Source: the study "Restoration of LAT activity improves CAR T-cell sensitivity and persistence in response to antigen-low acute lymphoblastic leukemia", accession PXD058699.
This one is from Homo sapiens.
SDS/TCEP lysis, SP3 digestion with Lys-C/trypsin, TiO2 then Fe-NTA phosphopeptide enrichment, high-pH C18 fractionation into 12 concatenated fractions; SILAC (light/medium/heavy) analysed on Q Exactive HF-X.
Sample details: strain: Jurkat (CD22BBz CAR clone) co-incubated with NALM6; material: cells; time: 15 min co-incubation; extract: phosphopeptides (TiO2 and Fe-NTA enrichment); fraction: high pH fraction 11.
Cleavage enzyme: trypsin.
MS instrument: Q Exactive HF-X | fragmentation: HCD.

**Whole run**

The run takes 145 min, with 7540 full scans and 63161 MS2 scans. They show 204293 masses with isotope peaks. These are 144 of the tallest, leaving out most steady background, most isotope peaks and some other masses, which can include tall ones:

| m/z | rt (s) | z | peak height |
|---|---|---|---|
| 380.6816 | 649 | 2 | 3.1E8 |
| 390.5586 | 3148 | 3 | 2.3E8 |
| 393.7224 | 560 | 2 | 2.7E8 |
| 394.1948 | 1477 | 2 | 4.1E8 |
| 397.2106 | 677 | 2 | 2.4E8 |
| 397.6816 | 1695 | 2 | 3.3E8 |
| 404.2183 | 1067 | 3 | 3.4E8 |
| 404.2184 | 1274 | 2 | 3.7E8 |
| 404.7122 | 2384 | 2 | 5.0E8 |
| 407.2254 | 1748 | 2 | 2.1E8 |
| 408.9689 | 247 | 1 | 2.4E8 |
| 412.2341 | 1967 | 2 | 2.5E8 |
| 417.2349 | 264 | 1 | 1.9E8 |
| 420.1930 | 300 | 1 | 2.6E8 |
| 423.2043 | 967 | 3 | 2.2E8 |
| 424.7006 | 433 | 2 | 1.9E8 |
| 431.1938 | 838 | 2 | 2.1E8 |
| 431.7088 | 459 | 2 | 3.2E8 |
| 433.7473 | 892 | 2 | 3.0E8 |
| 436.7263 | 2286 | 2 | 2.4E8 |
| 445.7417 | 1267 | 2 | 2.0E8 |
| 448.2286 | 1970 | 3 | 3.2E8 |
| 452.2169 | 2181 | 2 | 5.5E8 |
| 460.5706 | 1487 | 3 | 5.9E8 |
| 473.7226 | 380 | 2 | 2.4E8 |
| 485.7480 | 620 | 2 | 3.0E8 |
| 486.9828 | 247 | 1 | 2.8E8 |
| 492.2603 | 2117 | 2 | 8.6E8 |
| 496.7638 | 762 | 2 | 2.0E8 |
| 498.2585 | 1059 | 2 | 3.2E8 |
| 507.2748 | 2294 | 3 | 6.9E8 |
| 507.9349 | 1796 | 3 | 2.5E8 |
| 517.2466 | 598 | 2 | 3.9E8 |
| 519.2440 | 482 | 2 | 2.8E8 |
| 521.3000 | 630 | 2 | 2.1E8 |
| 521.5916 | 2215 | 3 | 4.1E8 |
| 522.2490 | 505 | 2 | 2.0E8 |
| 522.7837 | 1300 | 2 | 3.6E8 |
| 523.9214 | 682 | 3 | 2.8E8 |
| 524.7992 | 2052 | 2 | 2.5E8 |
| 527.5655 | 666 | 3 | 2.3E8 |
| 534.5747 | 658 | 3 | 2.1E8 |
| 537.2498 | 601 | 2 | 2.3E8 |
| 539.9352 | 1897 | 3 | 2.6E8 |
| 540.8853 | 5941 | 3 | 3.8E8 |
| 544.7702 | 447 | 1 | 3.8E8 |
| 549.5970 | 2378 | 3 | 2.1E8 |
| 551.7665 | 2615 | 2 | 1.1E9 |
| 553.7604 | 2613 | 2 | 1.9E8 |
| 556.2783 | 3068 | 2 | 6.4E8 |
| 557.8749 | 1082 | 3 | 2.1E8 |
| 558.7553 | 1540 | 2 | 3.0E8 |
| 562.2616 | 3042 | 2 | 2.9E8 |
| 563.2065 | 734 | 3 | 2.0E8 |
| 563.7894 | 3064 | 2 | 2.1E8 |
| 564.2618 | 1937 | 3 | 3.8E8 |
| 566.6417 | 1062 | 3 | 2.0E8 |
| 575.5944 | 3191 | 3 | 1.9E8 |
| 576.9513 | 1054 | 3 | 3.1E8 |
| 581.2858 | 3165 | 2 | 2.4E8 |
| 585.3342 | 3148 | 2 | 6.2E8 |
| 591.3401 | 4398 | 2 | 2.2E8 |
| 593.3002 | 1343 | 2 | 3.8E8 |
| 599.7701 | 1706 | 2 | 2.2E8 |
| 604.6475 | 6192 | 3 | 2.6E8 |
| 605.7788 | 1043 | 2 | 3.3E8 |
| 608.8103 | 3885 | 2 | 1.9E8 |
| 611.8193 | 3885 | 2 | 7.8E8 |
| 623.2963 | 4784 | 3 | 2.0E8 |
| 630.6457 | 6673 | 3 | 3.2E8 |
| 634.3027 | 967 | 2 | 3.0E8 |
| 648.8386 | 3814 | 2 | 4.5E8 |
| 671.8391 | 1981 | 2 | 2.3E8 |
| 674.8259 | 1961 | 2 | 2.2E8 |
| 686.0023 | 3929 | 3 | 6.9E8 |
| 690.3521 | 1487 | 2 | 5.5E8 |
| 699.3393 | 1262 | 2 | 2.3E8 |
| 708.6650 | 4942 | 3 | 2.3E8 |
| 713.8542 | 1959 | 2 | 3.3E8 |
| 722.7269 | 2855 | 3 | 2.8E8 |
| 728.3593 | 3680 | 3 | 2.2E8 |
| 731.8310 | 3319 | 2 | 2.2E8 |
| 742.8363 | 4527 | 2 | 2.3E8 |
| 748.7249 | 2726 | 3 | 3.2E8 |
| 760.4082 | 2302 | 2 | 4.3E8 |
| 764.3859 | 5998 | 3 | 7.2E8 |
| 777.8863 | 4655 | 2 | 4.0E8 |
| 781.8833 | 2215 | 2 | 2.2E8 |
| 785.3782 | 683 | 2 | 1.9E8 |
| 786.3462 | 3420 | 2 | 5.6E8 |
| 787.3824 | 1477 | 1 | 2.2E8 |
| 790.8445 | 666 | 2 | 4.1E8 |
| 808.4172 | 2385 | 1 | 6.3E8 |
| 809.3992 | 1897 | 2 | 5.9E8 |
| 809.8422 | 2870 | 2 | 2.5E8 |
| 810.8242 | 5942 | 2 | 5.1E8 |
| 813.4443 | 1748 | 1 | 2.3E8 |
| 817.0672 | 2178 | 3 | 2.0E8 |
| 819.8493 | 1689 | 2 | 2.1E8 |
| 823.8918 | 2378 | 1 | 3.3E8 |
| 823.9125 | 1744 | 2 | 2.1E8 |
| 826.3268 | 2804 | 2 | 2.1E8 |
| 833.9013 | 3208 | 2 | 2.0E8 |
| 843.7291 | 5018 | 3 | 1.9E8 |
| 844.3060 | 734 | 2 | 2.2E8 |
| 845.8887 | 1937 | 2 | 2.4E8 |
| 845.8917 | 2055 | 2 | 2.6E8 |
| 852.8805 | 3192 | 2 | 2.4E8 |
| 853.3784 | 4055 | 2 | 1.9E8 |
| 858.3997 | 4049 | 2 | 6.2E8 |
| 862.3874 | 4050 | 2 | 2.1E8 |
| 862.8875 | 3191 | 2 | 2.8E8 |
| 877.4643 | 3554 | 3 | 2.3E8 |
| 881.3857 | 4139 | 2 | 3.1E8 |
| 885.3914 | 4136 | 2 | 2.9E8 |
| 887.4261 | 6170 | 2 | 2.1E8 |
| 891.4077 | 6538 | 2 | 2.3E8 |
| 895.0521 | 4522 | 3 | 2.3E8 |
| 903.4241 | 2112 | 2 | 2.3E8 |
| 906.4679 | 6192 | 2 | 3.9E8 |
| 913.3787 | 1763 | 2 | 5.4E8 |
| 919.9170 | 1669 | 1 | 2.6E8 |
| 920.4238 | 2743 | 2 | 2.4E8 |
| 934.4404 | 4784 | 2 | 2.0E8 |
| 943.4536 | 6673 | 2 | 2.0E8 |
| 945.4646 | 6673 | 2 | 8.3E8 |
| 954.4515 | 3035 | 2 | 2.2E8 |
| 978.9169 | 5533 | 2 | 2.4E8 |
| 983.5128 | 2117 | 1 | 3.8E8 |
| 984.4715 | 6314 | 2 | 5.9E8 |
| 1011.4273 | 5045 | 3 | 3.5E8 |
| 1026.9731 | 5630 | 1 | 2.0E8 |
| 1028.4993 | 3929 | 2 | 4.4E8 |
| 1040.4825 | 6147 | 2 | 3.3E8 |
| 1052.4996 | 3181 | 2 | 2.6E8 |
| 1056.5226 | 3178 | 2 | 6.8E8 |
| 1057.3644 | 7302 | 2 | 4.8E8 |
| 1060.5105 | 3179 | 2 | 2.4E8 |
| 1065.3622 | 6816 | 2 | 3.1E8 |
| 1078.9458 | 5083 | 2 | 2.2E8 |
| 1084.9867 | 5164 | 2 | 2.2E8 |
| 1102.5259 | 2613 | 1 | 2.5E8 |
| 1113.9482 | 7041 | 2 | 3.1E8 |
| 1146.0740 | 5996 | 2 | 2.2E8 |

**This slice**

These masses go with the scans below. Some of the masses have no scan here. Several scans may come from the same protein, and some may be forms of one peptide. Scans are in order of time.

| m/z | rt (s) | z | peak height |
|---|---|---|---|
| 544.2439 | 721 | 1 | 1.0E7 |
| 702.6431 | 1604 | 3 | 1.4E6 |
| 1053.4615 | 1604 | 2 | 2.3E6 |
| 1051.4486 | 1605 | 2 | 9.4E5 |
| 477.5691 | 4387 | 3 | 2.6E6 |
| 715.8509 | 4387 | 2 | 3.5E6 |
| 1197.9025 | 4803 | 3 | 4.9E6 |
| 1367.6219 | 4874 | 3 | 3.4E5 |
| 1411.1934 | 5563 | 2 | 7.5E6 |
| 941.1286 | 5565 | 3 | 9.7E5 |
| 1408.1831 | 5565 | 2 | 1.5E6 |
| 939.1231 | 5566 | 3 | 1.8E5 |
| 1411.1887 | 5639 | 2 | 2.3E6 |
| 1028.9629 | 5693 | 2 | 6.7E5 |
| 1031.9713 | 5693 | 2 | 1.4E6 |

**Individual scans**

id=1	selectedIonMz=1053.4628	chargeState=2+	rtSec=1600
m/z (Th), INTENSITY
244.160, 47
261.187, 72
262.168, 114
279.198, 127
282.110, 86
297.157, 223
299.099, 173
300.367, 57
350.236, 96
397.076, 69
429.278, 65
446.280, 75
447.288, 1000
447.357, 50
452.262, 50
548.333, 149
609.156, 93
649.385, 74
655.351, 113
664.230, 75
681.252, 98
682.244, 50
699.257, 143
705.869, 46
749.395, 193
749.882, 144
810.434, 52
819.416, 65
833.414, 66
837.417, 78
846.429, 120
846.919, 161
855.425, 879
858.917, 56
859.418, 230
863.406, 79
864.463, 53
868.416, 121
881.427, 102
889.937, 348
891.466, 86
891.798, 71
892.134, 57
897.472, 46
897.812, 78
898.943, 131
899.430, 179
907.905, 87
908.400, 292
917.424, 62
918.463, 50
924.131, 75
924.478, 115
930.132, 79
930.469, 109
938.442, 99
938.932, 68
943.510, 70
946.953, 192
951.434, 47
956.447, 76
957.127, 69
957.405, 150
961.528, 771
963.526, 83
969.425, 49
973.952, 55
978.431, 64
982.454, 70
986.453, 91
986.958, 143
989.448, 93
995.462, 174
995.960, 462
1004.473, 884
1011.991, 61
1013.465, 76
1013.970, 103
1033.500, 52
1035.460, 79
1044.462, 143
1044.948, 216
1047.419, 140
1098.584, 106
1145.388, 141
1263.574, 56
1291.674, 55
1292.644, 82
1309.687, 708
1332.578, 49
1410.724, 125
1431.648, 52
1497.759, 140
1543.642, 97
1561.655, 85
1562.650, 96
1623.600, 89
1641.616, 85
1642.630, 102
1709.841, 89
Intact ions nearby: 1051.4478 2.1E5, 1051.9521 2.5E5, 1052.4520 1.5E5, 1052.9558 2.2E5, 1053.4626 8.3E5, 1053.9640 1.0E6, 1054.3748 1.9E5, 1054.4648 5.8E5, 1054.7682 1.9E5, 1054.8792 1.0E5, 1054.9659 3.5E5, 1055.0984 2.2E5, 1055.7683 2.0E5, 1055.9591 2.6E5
Peptide call: DNS[Phospho]PDSTPNHPSQTTPAQK[Label:2H(4)]
Match confidence: 0.99
Protein: Ankyrin repeat domain-containing protein 12 (ANKRD12, Q6UB98)
Annotation: {"y2": 279.198, "y3": 350.236, "y4": 447.288, "y5": 548.333, "y6": 649.385, "y8": 864.463, "y9": 961.528, "y10": 1098.584, "y12": 1309.687, "y12^2": 655.351, "y13": 1410.724, "y13^2": 705.869, "y14": 1497.759, "y14^2": 749.395, "y16": 1709.841, "y16^2": 855.425, "y17^2": 938.932, "y18^2": 995.960, "b3": 397.076, "b5": 609.156, "b10": 1145.388, "y2-H2O": 261.187, "y2-NH3": 262.168, "y4-H2O": 429.278, "y9-H2O": 943.510, "y12-H2O": 1291.674, "y12-NH3": 1292.644, "y16-H2O^2": 846.429, "y16-NH3^2": 846.919, "y17-H3PO4^2": 889.937, "y18-H3PO4^2": 946.953, "b3-H3PO4": 299.099, "b7-H3PO4": 699.257, "b10-H3PO4": 1047.419, "b15-H3PO4": 1561.655, "b15-H2O": 1641.616, "b15-NH3": 1642.630, "precursor-H3PO4^2": 1004.473, "precursor-H2O^2": 1044.462, "precursor-NH3^2": 1044.948, "internal PAQ": 297.157, "b15-H3PO4 13C": 1562.650}

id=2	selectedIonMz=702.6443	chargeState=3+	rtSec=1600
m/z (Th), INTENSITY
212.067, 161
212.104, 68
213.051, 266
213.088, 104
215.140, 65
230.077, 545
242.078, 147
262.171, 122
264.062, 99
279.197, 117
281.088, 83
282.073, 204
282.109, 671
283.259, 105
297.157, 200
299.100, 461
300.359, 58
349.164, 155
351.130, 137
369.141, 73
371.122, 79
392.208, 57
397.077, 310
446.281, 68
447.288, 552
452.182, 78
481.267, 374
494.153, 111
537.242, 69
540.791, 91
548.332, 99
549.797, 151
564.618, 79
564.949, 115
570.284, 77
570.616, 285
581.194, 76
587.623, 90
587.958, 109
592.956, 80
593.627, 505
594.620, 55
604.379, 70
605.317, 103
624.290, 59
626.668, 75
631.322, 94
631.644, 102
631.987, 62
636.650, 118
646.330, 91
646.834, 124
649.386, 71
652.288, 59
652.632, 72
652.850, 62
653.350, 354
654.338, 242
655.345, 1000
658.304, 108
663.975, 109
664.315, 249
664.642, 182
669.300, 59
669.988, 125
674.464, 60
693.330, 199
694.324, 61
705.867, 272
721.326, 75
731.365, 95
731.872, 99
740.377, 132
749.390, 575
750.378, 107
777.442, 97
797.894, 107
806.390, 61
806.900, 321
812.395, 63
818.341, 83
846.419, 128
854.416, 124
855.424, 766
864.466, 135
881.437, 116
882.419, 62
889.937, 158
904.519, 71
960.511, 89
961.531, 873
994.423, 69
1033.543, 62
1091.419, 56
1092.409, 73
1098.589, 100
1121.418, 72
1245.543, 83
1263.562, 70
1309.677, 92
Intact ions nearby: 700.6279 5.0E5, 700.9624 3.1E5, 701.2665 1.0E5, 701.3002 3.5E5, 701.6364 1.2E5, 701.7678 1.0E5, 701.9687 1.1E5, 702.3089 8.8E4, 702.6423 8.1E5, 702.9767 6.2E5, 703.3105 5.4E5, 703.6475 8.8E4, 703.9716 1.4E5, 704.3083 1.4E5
The same neutral mass as scan 1, at another charge and at about the same time. Shared peaks include scan 1's y8, y9, y10, y12, y12^2, y13^2, y14^2 and y16^2.
Peptide call: DNS[Phospho]PDSTPNHPSQTTPAQK[Label:2H(4)]
Match confidence: 0.98
Protein: Ankyrin repeat domain-containing protein 12 (ANKRD12, Q6UB98)
Annotation: {"y2": 279.197, "y4": 447.288, "y5": 548.332, "y6": 649.386, "y7": 777.442, "y8": 864.466, "y9": 961.531, "y9^2": 481.267, "y10": 1098.589, "y10^2": 549.797, "y12": 1309.677, "y12^2": 655.345, "y13^2": 705.867, "y14^2": 749.390, "y15^2": 806.900, "y16^2": 855.424, "y16^3": 570.616, "b2": 230.077, "b3": 397.077, "y2-NH3": 262.171, "y10-H2O^2": 540.791, "y12-NH3^2": 646.834, "y14-H2O^2": 740.377, "y15-H2O^2": 797.894, "y16-H2O^2": 846.419, "y17-H3PO4^2": 889.937, "b2-H2O": 212.067, "b2-NH3": 213.051, "b3-H3PO4": 299.100, "precursor-H3PO4^3": 669.988, "internal PN": 212.104, "internal PD": 213.088, "internal PAQ": 297.157, "internal PNH": 349.164}

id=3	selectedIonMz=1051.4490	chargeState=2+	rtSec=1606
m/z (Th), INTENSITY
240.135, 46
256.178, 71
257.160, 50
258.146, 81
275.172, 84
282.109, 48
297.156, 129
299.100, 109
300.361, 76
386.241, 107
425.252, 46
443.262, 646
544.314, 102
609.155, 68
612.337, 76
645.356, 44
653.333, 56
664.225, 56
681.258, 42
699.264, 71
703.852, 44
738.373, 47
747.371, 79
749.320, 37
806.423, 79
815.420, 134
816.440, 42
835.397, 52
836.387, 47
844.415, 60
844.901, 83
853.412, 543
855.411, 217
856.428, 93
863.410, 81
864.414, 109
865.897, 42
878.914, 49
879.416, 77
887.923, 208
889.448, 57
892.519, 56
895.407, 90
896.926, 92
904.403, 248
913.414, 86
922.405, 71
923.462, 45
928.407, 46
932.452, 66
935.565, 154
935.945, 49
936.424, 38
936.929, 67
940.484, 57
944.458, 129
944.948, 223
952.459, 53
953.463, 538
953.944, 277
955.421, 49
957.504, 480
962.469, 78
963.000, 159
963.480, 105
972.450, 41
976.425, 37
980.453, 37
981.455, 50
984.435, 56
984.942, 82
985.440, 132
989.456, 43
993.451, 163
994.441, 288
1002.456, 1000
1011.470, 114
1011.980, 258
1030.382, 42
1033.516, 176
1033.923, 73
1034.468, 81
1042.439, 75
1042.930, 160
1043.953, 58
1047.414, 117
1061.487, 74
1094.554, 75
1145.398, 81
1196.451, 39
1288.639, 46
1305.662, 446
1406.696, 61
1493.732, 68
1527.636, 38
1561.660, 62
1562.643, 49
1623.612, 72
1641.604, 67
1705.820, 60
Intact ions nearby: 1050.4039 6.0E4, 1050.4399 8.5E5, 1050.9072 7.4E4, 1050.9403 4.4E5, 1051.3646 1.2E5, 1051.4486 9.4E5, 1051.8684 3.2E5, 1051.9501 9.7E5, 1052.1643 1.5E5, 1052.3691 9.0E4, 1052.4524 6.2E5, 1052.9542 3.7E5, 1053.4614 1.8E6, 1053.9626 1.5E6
Compared with scan 1, the neutral mass is about 4.03 Da lighter. The peaks in common include scan 1's b5 and b10. Shifted by that mass: scan 1's y2 to 275.172, y4 to 443.262, y5 to 544.314, y6 to 645.356, y9 to 957.504.
Peptide call: DNS[Phospho]PDSTPNHPSQTTPAQK
Match confidence: 0.99
Protein: Ankyrin repeat domain-containing protein 12 (ANKRD12, Q6UB98)
Annotation: {"y2": 275.172, "y4": 443.262, "y5": 544.314, "y6": 645.356, "y9": 957.504, "y10": 1094.554, "y12": 1305.662, "y12^2": 653.333, "y13": 1406.696, "y13^2": 703.852, "y14": 1493.732, "y14^2": 747.371, "y16": 1705.820, "y16^2": 853.412, "b5": 609.155, "b10": 1145.398, "y2-H2O": 257.160, "y2-NH3": 258.146, "y4-H2O": 425.252, "y9-NH3": 940.484, "y12-NH3": 1288.639, "y14-H2O^2": 738.373, "y16-H2O^2": 844.415, "y16-NH3^2": 844.901, "y17-H3PO4^2": 887.923, "y17-NH3^2": 928.407, "y18-H3PO4^2": 944.948, "y18-H2O^2": 984.942, "b3-H3PO4": 299.100, "b7-H3PO4": 699.264, "b10-H3PO4": 1047.414, "b15-H3PO4": 1561.660, "b15-H2O": 1641.604, "precursor-H3PO4^2": 1002.456, "precursor-H2O^2": 1042.439, "precursor-NH3^2": 1042.930, "internal PAQ": 297.156, "y18-H2O^2 13C": 985.440}

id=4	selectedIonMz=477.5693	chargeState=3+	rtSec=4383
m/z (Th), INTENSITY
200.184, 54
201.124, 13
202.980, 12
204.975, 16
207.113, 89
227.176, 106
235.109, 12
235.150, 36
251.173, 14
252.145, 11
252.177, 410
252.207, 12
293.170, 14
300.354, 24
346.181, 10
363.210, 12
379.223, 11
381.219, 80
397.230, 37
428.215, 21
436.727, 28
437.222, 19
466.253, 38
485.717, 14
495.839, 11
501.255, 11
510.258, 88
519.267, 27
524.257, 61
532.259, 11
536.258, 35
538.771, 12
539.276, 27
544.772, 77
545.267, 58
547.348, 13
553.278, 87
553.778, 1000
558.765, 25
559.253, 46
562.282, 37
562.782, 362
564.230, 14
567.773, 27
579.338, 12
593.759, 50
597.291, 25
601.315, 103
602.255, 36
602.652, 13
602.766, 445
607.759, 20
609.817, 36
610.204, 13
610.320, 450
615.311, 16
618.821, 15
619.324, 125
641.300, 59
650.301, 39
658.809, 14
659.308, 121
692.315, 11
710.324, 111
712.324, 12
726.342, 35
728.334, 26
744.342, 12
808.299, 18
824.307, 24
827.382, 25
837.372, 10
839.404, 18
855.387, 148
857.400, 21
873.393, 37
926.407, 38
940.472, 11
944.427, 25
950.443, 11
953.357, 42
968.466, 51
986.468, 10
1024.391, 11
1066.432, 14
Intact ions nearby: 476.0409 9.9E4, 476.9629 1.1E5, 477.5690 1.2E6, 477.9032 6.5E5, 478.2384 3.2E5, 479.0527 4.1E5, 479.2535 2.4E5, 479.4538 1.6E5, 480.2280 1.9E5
Peptide call: LLSFR[Label:13C(6)]S[Phospho]MEEAR[Label:13C(6)]
Match confidence: 0.98
Protein: Zinc finger ZZ-type and EF-hand domain-containing protein 1 (ZZEF1, O43149)
Annotation: {"y2": 252.177, "y3": 381.219, "y4": 510.258, "y5": 641.300, "y6": 808.299, "y7^2": 485.717, "y8^2": 559.253, "y9^2": 602.766, "y10^2": 659.308, "b2": 227.176, "y2-NH3": 235.150, "y3-H2O": 363.210, "y6-H3PO4": 710.324, "y7-H3PO4^2": 436.727, "y9-H3PO4^2": 553.778, "y9-H2O^2": 593.759, "y10-H3PO4^2": 610.320, "y10-H2O^2": 650.301, "internal LS": 201.124, "internal SF-CO": 207.113, "internal SF": 235.109, "internal SFR[Label:13C(6)]": 397.230, "internal SFR[Label:13C(6)]S[Phospho]": 564.230}

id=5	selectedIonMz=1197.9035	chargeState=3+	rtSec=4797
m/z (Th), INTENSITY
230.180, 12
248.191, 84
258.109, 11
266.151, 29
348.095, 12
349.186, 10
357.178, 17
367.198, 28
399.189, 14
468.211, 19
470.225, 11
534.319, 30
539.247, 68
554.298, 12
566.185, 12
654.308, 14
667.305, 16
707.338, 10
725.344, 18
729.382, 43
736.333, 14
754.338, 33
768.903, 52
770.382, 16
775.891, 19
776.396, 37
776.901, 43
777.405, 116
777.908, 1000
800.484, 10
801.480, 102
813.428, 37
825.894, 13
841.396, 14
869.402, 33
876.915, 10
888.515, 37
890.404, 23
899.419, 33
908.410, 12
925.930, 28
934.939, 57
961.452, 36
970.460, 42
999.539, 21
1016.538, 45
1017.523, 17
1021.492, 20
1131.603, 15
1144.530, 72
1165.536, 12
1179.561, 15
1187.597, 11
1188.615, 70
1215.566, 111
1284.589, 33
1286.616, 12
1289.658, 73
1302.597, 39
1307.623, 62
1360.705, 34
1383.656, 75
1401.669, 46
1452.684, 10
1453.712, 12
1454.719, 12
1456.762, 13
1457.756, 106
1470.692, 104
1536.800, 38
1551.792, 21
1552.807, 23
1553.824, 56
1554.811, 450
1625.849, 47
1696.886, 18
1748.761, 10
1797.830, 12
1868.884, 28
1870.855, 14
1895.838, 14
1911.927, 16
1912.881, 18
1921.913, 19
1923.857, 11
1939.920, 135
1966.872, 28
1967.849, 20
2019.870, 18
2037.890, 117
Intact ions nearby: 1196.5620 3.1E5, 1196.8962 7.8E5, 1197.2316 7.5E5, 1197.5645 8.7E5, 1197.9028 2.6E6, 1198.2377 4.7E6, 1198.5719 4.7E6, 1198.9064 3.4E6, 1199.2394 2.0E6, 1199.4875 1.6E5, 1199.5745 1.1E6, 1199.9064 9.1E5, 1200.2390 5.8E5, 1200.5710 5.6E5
Peptide call: TSSVVEEHFQASVS[Phospho]PTEAAPPATGDQSPGLGTQPK[Label:2H(4)]
Match confidence: 0.95
Protein: Zinc finger ZZ-type and EF-hand domain-containing protein 1 (ZZEF1, O43149)
Annotation: {"y2": 248.191, "y5": 534.319, "y8": 801.480, "y9": 888.515, "y11": 1131.603, "y12": 1188.615, "y13": 1289.658, "y14": 1360.705, "y15": 1457.756, "y15^2": 729.382, "y16": 1554.811, "y16^2": 777.908, "y17": 1625.849, "y17^2": 813.428, "y18": 1696.886, "b8": 869.402, "b10": 1144.530, "b11": 1215.566, "b12": 1302.597, "b13": 1401.669, "b19": 2037.890, "y2-H2O": 230.180, "y10-NH3": 999.539, "y16-H2O": 1536.800, "y16-H2O^2": 768.903, "b3-H2O": 258.109, "b4-H2O": 357.178, "b12-H2O": 1284.589, "b13-H2O": 1383.656, "b14-H3PO4": 1470.692, "b16-H2O": 1748.761, "b17-H3PO4": 1797.830, "b17-H3PO4^2": 899.419, "b18-H3PO4": 1868.884, "b18-H3PO4^2": 934.939, "b19-H3PO4": 1939.920, "b19-H2O": 2019.870, "b19-H3PO4^2": 970.460, "internal APP": 266.151, "internal PPAT": 367.198, "internal PTEA": 399.189, "internal PTEAA": 470.225, "internal PPATGD": 539.247, "internal PGLGTQ": 554.298}

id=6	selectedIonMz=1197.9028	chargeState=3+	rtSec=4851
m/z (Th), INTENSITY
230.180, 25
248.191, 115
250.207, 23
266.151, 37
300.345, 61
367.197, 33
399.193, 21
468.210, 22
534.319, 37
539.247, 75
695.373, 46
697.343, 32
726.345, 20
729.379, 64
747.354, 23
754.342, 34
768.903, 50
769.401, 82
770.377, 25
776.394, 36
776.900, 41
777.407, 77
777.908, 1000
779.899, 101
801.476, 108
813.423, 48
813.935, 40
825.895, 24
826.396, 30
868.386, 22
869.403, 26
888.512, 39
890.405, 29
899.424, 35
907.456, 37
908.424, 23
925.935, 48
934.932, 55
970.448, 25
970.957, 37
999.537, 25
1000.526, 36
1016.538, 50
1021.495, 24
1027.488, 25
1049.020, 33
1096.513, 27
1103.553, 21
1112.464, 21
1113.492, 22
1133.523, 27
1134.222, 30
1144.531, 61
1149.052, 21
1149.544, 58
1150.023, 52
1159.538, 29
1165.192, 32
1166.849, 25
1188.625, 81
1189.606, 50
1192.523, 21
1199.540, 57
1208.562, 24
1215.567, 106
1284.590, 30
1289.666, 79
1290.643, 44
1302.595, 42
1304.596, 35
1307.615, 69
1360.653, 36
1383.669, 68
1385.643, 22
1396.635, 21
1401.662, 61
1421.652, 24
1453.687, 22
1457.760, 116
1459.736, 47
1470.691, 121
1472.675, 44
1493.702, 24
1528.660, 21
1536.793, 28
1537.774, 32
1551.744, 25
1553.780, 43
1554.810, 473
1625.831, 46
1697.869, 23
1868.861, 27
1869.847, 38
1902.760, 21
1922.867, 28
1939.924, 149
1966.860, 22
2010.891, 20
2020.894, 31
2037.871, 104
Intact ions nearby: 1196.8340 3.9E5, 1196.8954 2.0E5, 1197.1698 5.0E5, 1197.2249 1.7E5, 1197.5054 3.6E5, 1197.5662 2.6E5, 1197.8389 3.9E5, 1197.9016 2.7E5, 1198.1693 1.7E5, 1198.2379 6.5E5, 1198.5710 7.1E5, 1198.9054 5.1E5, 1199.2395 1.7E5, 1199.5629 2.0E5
Same precursor as scan 5. The peaks in common include that scan's y12, y13, y15, y15^2, y16, y16^2, y17 and y17^2.
Peptide call: TSSVVEEHFQASVS[Phospho]PTEAAPPATGDQSPGLGTQPK[Label:2H(4)]
Match confidence: 0.85
Protein: Zinc finger ZZ-type and EF-hand domain-containing protein 1 (ZZEF1, O43149)
Annotation: {"y2": 248.191, "y5": 534.319, "y8": 801.476, "y9": 888.512, "y12": 1188.625, "y13": 1289.666, "y15": 1457.760, "y15^2": 729.379, "y16": 1554.810, "y16^2": 777.908, "y17": 1625.831, "y17^2": 813.423, "b8": 869.403, "b10": 1144.531, "b11": 1215.567, "b12": 1302.595, "b13": 1401.662, "b18": 1966.860, "b19": 2037.871, "y2-H2O": 230.180, "y10-NH3": 999.537, "y16-H2O": 1536.793, "y16-NH3": 1537.774, "y16-H2O^2": 768.903, "y16-NH3^2": 769.401, "b12-H2O": 1284.590, "b13-H2O": 1383.669, "b14-H3PO4": 1470.691, "b17-H3PO4^2": 899.424, "b18-H3PO4": 1868.861, "b18-H3PO4^2": 934.932, "b19-H3PO4": 1939.924, "b19-H3PO4^2": 970.448, "internal APP": 266.151, "internal PPAT": 367.197, "internal PPATGD": 539.247, "b19-H3PO4^2 13C": 970.957}

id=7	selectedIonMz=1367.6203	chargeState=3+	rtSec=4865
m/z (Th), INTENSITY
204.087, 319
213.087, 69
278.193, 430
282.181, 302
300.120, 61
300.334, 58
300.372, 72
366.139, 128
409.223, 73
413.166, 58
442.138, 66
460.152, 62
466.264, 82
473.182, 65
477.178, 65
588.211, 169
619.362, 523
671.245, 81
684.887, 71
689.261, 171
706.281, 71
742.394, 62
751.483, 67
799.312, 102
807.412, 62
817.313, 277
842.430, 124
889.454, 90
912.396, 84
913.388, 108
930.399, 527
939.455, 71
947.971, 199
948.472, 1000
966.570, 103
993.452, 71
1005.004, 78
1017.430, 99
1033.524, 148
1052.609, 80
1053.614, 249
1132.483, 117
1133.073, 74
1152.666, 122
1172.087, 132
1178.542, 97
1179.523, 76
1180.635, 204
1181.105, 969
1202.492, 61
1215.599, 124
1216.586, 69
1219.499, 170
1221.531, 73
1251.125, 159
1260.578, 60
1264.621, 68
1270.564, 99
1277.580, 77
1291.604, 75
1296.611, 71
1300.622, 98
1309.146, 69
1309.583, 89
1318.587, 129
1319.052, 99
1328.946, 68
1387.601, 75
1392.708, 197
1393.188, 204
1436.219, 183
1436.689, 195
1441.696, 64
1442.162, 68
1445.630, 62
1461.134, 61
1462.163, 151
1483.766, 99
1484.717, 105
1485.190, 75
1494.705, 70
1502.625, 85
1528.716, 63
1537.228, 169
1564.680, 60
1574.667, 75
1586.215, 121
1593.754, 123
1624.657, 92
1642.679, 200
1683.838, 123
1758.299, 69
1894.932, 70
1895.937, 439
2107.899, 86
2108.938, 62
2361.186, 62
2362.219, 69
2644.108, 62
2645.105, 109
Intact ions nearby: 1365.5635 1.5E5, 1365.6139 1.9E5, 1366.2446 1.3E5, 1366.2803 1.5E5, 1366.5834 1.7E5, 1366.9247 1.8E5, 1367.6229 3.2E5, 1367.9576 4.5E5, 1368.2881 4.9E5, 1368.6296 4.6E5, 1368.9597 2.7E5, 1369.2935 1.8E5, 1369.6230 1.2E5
Peptide call: DPSC[Carbamidomethyl]QTQISDSPADAS[Phospho]PPTGLPDAEDSEVSSQK[Label:2H(4)]PIEEK[Label:2H(4)]
Match confidence: 0.98
Protein: Zinc finger ZZ-type and EF-hand domain-containing protein 1 (ZZEF1, O43149)
Annotation: {"y3": 409.223, "y5": 619.362, "y6": 751.483, "y8": 966.570, "y9": 1053.614, "y10": 1152.666, "y12^2": 684.887, "y13": 1483.766, "y13^2": 742.394, "y15": 1683.838, "y15^2": 842.430, "y17": 1895.937, "y17^2": 948.472, "y18^2": 1005.004, "y19^2": 1033.524, "y22": 2361.186, "y22^2": 1181.105, "y23^2": 1264.621, "y27^2": 1441.696, "y28^2": 1485.190, "y30^2": 1586.215, "b2": 213.087, "b3": 300.120, "b4": 460.152, "b5": 588.211, "b6": 689.261, "b7": 817.313, "b8": 930.399, "b9": 1017.430, "b11": 1219.499, "b13": 1387.601, "b14": 1502.625, "y17-H2O^2": 939.455, "y22-H2O^2": 1172.087, "y23-H3PO4^2": 1215.599, "y24-H3PO4^2": 1251.125, "y24-NH3^2": 1291.604, "y27-H3PO4^2": 1392.708, "y28-H3PO4^2": 1436.219, "y30-H3PO4^2": 1537.228, "y31-H3PO4^2": 1593.754, "b4-H2O": 442.138, "b6-H2O": 671.245, "b7-H2O": 799.312, "b8-H2O": 912.396, "b8-NH3": 913.388, "b16-H3PO4": 1642.679, "b21-H3PO4": 2107.899, "internal PDAE": 413.166, "internal PPTGL": 466.264, "internal PSC[Carbamidomethyl]Q": 473.182, "internal SC[Carbamidomethyl]QT": 477.178}

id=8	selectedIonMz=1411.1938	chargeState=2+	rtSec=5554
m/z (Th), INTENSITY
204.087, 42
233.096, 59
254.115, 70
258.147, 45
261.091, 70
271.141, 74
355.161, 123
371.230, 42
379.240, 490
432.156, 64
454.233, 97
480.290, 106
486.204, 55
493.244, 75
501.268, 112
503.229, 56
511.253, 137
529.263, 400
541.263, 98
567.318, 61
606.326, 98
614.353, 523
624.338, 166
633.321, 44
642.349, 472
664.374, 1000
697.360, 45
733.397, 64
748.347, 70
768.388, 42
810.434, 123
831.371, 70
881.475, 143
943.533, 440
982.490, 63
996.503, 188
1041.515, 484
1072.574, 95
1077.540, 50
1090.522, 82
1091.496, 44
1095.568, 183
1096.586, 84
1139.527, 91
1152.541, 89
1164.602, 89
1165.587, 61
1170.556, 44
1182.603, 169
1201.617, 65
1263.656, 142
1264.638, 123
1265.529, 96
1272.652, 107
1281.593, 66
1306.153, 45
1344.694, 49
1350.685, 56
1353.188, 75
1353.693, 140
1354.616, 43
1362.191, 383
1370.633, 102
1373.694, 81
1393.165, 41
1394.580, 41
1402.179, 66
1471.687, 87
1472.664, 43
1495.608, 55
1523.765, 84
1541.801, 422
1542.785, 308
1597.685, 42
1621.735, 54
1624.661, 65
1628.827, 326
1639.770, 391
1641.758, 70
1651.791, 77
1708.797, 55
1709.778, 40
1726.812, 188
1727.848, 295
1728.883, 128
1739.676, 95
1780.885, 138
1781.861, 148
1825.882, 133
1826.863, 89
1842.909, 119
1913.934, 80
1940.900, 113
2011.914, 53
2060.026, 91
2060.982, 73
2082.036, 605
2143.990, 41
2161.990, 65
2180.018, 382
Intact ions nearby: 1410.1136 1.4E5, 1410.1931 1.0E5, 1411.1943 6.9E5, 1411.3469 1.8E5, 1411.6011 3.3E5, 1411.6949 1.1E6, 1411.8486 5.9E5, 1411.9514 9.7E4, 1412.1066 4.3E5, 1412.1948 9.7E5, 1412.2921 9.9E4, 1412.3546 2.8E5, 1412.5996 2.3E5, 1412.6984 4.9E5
Peptide call: LPSSSGLPAADVSPATAEEPLS[Phospho]PSTPTR[Label:13C(6)]
Match confidence: 0.99
Protein: Zinc finger ZZ-type and EF-hand domain-containing protein 1 (ZZEF1, O43149)
Annotation: {"y3": 379.240, "y4": 480.290, "y5": 567.318, "y6": 664.374, "y7": 831.371, "y9": 1041.515, "y10": 1170.556, "y12": 1370.633, "y13": 1471.687, "y15": 1639.770, "y16": 1726.812, "y17": 1825.882, "y18": 1940.900, "y19": 2011.914, "y21": 2180.018, "y21^2": 1090.522, "y27^2": 1354.616, "b6": 529.263, "b7": 642.349, "b9": 810.434, "b10": 881.475, "b11": 996.503, "b12": 1095.568, "b13": 1182.603, "b15": 1350.685, "b18": 1651.791, "b19": 1780.885, "y7-H3PO4": 733.397, "y9-H3PO4": 943.533, "y10-H3PO4": 1072.574, "y10-H2O": 1152.541, "y11-H3PO4": 1201.617, "y11-H2O": 1281.593, "y12-H3PO4": 1272.652, "y13-H3PO4": 1373.694, "y15-H3PO4": 1541.801, "y15-H2O": 1621.735, "y16-H3PO4": 1628.827, "y16-H2O": 1708.797, "y16-NH3": 1709.778, "y18-H3PO4": 1842.909, "y19-H3PO4": 1913.934, "y21-H3PO4": 2082.036, "y21-H2O": 2161.990, "b5-H2O": 454.233, "b6-H2O": 511.253, "b7-H2O": 624.338, "b12-H2O": 1077.540, "b13-H2O": 1164.602, "b22-H3PO4": 2060.026, "a6": 501.268, "a7": 614.353, "precursor-H3PO4^2": 1362.191, "precursor-H2O^2": 1402.179, "internal SGL": 258.147, "internal PAAD": 355.161, "internal PAADVS": 541.263}

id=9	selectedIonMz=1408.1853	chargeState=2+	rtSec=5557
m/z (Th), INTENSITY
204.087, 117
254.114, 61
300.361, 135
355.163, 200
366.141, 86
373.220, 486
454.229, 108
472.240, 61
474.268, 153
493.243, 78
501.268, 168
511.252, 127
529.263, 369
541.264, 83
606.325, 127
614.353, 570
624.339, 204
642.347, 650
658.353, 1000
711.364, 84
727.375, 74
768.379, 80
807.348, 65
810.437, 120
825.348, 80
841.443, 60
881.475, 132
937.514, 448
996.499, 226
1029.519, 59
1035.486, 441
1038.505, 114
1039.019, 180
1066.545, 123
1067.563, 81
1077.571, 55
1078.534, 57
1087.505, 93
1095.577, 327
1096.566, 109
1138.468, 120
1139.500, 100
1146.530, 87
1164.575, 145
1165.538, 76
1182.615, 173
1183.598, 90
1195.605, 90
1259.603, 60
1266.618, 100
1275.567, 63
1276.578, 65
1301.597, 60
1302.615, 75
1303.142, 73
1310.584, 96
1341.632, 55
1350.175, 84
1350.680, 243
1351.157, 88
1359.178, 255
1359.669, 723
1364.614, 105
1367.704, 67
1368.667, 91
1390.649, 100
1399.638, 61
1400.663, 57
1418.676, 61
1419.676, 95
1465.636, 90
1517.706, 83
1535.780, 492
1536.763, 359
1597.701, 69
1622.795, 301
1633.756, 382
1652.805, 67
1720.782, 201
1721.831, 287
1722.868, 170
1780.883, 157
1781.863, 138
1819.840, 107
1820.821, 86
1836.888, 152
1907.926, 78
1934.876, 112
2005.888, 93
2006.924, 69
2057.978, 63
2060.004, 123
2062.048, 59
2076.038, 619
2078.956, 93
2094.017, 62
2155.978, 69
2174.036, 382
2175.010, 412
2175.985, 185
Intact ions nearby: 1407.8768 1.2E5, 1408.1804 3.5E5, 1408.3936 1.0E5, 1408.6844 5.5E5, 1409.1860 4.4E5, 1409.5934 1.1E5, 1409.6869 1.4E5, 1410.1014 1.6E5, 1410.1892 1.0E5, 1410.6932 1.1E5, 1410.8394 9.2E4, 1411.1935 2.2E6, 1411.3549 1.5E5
Compared with scan 8, this peptide measures about 6.02 Da lighter. Shared peaks include that scan's b7, b9, b10, b11, b12, b13, b15 and b19. Moved by the same mass: that scan's y3 to 373.220, y4 to 474.268, y6 to 658.353, y7 to 825.348, y9 to 1035.486.
Peptide call: LPSSSGLPAADVSPATAEEPLS[Phospho]PSTPTR
Match confidence: 0.99
Protein: Zinc finger ZZ-type and EF-hand domain-containing protein 1 (ZZEF1, O43149)
Annotation: {"y3": 373.220, "y4": 474.268, "y6": 658.353, "y7": 825.348, "y9": 1035.486, "y12": 1364.614, "y15": 1633.756, "y16": 1720.782, "y17": 1819.840, "y18": 1934.876, "y21^2": 1087.505, "y25^2": 1259.603, "b5": 472.240, "b6": 529.263, "b7": 642.347, "b9": 810.437, "b10": 881.475, "b11": 996.499, "b12": 1095.577, "b13": 1182.615, "b15": 1350.680, "b19": 1780.883, "y7-H3PO4": 727.375, "y7-H2O": 807.348, "y9-H3PO4": 937.514, "y10-H3PO4": 1066.545, "y10-H2O": 1146.530, "y11-H3PO4": 1195.605, "y11-H2O": 1275.567, "y12-H3PO4": 1266.618, "y15-H3PO4": 1535.780, "y15-H3PO4^2": 768.379, "y16-H3PO4": 1622.795, "y18-H3PO4": 1836.888, "y19-H3PO4": 1907.926, "y21-H3PO4": 2076.038, "y21-H2O": 2155.978, "y21-H3PO4^2": 1038.505, "b5-H2O": 454.229, "b6-H2O": 511.252, "b7-H2O": 624.339, "b12-H2O": 1077.571, "b22-H3PO4": 2060.004, "a6": 501.268, "a7": 614.353, "precursor-H3PO4^2": 1359.178, "internal PAAD": 355.163, "internal PAADVS": 541.264, "y11-H2O 13C": 1276.578, "precursor-H3PO4^2 13C": 1359.669}

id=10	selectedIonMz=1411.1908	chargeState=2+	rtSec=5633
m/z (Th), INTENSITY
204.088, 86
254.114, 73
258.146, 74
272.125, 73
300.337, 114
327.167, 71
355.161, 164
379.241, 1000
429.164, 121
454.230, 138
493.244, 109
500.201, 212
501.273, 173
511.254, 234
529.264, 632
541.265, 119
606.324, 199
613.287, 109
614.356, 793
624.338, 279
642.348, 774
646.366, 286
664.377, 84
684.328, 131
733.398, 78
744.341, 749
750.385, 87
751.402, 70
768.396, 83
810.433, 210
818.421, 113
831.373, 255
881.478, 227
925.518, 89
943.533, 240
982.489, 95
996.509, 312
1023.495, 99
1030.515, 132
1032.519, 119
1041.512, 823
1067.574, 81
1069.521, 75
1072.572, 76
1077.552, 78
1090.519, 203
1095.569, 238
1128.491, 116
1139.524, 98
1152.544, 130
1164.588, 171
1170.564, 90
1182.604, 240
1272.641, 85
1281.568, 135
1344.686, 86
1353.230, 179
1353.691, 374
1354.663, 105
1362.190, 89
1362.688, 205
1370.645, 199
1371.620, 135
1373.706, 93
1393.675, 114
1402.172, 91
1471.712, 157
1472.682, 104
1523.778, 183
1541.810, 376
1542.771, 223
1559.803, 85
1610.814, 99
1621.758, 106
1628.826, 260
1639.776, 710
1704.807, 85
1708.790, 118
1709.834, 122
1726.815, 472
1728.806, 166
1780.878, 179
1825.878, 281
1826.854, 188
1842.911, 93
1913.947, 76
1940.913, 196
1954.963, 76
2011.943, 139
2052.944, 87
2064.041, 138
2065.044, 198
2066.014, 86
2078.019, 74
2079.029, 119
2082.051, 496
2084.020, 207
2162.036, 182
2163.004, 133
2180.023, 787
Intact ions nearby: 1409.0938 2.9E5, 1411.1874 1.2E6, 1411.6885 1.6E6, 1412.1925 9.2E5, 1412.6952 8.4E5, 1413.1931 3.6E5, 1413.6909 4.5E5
The same precursor as scan 8. A modification may sit on another residue here, which would move the fragments between the two sites. Recurring here: scan 8's y12, y15, y16, y17, y18, y19, y21 and y21^2.
Peptide call: LPSSSGLPAADVSPATAEEPLSPST[Phospho]PTR[Label:13C(6)]
Match confidence: 0.80
Not ruled out: LPSSSGLPAADVSPATAEEPLSPS[Phospho]TPTR[Label:13C(6)] (confidence 0.20)
Positional isomers that this scan does not fully resolve.
Protein: Zinc finger ZZ-type and EF-hand domain-containing protein 1 (ZZEF1, O43149)
Annotation (first sequence): {"y3": 379.241, "y6": 744.341, "y7": 831.373, "y9": 1041.512, "y10": 1170.564, "y12": 1370.645, "y15": 1639.776, "y16": 1726.815, "y17": 1825.878, "y18": 1940.913, "y19": 2011.943, "y21": 2180.023, "y21^2": 1090.519, "b6": 529.264, "b7": 642.348, "b9": 810.433, "b10": 881.478, "b11": 996.509, "b12": 1095.569, "b13": 1182.604, "b19": 1780.878, "b22": 2078.019, "y6-H3PO4": 646.366, "y7-H3PO4": 733.398, "y9-H3PO4": 943.533, "y9-H2O": 1023.495, "y10-H3PO4": 1072.572, "y10-H2O": 1152.544, "y13-H3PO4": 1373.706, "y15-H3PO4": 1541.810, "y15-H2O": 1621.758, "y16-H3PO4": 1628.826, "y16-H2O": 1708.790, "y18-H3PO4": 1842.911, "y19-H3PO4": 1913.947, "y21-H3PO4": 2082.051, "y21-H2O": 2162.036, "y21-NH3": 2163.004, "b5-H2O": 454.230, "b6-H2O": 511.254, "b7-H2O": 624.338, "b12-H2O": 1077.552, "b13-H2O": 1164.588, "a7": 614.356, "a12": 1067.574, "precursor-H3PO4^2": 1362.190, "precursor-H2O^2": 1402.172, "internal PSS-H2O": 254.114, "internal SGL": 258.146, "internal PSS": 272.125, "internal PAAD": 355.161, "internal PAADVS": 541.265, "precursor-H3PO4^2 13C": 1362.688, "b22 13C": 2079.029}

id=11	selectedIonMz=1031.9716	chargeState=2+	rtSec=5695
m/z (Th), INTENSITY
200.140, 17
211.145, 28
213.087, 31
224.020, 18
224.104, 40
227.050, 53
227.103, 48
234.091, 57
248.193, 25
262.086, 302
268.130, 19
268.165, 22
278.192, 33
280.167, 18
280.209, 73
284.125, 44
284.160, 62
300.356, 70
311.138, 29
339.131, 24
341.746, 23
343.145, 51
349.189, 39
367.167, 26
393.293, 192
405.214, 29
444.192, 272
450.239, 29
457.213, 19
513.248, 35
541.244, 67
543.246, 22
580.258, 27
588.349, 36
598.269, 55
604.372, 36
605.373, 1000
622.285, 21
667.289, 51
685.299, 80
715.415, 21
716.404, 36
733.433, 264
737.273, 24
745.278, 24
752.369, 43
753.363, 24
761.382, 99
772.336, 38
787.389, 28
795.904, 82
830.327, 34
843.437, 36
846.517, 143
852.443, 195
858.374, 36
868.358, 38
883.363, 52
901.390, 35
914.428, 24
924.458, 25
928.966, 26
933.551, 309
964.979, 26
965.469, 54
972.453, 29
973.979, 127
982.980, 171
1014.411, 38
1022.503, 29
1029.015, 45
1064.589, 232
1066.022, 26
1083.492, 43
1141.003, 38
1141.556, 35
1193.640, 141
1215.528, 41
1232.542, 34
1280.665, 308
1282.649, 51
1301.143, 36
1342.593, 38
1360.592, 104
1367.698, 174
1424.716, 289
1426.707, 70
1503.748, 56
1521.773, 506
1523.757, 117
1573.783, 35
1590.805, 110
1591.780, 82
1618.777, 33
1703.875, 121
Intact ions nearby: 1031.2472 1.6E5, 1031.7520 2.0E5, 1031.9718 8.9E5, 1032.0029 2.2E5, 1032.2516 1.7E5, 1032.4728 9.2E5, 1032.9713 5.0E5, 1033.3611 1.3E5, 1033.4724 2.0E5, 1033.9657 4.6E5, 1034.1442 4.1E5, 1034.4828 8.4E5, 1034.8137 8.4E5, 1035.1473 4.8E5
Peptide call: TC[Carbamidomethyl]LS[Phospho]PGSSEMSLQPDLVR[Label:13C(6)]
Match confidence: 0.99
Protein: Ankyrin repeat domain-containing protein 12 (ANKRD12, Q6UB98)
Annotation: {"y2": 280.209, "y3": 393.293, "y5": 605.373, "y6": 733.433, "y7": 846.517, "y8": 933.551, "y9": 1064.589, "y10": 1193.640, "y11": 1280.665, "y12": 1367.698, "y13": 1424.716, "y14": 1521.773, "b2": 262.086, "y5-NH3": 588.349, "y6-H2O": 715.415, "y6-NH3": 716.404, "y15-H3PO4": 1590.805, "y15-H3PO4^2": 795.904, "y16-H3PO4": 1703.875, "y16-H3PO4^2": 852.443, "b4-H3PO4": 444.192, "b5-H3PO4": 541.244, "b6-H3PO4": 598.269, "b7-H3PO4": 685.299, "b8-H3PO4": 772.336, "b12-H3PO4": 1232.542, "b13-H3PO4": 1360.592, "a2": 234.091, "precursor-H3PO4^2": 982.980, "internal PD": 213.087}

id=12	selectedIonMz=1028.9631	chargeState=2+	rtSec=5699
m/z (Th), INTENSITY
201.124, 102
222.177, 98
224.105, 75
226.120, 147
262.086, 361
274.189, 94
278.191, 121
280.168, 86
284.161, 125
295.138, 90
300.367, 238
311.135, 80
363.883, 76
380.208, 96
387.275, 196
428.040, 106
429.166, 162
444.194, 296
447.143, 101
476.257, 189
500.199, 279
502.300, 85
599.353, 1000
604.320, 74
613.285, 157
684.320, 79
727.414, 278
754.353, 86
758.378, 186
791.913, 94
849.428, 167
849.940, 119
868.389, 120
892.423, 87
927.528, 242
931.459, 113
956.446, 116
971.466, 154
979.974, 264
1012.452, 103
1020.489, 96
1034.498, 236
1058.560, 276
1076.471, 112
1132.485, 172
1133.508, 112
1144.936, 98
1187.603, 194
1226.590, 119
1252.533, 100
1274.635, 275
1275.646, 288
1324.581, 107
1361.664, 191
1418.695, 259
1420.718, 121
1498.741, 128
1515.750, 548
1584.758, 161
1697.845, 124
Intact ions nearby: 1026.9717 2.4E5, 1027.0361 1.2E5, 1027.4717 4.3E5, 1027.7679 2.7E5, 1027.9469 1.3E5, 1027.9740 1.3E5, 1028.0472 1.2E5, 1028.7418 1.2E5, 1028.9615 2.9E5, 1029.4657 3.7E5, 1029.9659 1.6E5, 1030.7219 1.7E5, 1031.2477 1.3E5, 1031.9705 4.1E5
Relative to scan 11, this peptide measures about 6.02 Da lighter. Shared peaks include that scan's b2. Shifted by that mass: that scan's y2 to 274.189, y3 to 387.275, y5 to 599.353, y6 to 727.414, y8 to 927.528.
Peptide call: TC[Carbamidomethyl]LS[Phospho]PGSSEMSLQPDLVR
Match confidence: 0.99
Protein: Ankyrin repeat domain-containing protein 12 (ANKRD12, Q6UB98)
Annotation: {"y2": 274.189, "y3": 387.275, "y4": 502.300, "y5": 599.353, "y6": 727.414, "y8": 927.528, "y9": 1058.560, "y10": 1187.603, "y11": 1274.635, "y12": 1361.664, "y13": 1418.695, "y14": 1515.750, "y14^2": 758.378, "b2": 262.086, "y14-NH3": 1498.741, "y15-H3PO4": 1584.758, "y16-H3PO4": 1697.845, "y16-H3PO4^2": 849.428, "b4-H3PO4": 444.194, "precursor-H3PO4^2": 979.974, "internal SL": 201.124, "internal QP": 226.120, "y11 13C": 1275.646}

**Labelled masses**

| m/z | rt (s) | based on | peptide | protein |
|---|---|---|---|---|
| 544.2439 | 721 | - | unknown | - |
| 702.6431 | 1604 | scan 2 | DNS[Phospho]PDSTPNHPSQTTPAQK[Label:2H(4)] | ANKRD12 |
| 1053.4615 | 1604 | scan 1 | DNS[Phospho]PDSTPNHPSQTTPAQK[Label:2H(4)] | ANKRD12 |
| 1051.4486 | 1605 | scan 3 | DNS[Phospho]PDSTPNHPSQTTPAQK | ANKRD12 |
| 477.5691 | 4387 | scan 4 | LLSFR[Label:13C(6)]S[Phospho]MEEAR[Label:13C(6)] | ZZEF1 |
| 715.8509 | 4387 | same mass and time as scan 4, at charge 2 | LLSFR[Label:13C(6)]S[Phospho]MEEAR[Label:13C(6)] | ZZEF1 |
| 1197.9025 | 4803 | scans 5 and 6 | TSSVVEEHFQASVS[Phospho]PTEAAPPATGDQSPGLGTQPK[Label:2H(4)] | ZZEF1 |
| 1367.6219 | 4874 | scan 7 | DPSC[Carbamidomethyl]QTQISDSPADAS[Phospho]PPTGLPDAEDSEVSSQK[Label:2H(4)]PIEEK[Label:2H(4)] | ZZEF1 |
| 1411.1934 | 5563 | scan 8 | LPSSSGLPAADVSPATAEEPLS[Phospho]PSTPTR[Label:13C(6)] | ZZEF1 |
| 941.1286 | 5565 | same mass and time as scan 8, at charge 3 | LPSSSGLPAADVSPATAEEPLS[Phospho]PSTPTR[Label:13C(6)] | ZZEF1 |
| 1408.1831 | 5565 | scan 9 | LPSSSGLPAADVSPATAEEPLS[Phospho]PSTPTR | ZZEF1 |
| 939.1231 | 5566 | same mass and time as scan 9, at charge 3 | LPSSSGLPAADVSPATAEEPLS[Phospho]PSTPTR | ZZEF1 |
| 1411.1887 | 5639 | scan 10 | LPSSSGLPAADVSPATAEEPLSPST[Phospho]PTR[Label:13C(6)] (site uncertain) | ZZEF1 |
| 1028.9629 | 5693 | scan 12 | TC[Carbamidomethyl]LS[Phospho]PGSSEMSLQPDLVR | ANKRD12 |
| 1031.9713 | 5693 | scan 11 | TC[Carbamidomethyl]LS[Phospho]PGSSEMSLQPDLVR[Label:13C(6)] | ANKRD12 |

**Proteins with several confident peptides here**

- Scans 1, 2, 3, 11 and 12: 2 peptides of Ankyrin repeat domain-containing protein 12 (ANKRD12, Q6UB98). These scans cover residues 147-165 and 565-582 of its 2062 residues.
- Scans 4, 5, 6, 7, 8, 9 and 10: 4 peptides of Zinc finger ZZ-type and EF-hand domain-containing protein 1 (ZZEF1, O43149). These scans cover residues 1462-1524, 1535-1545 and 2034-2071 of its 2961 residues.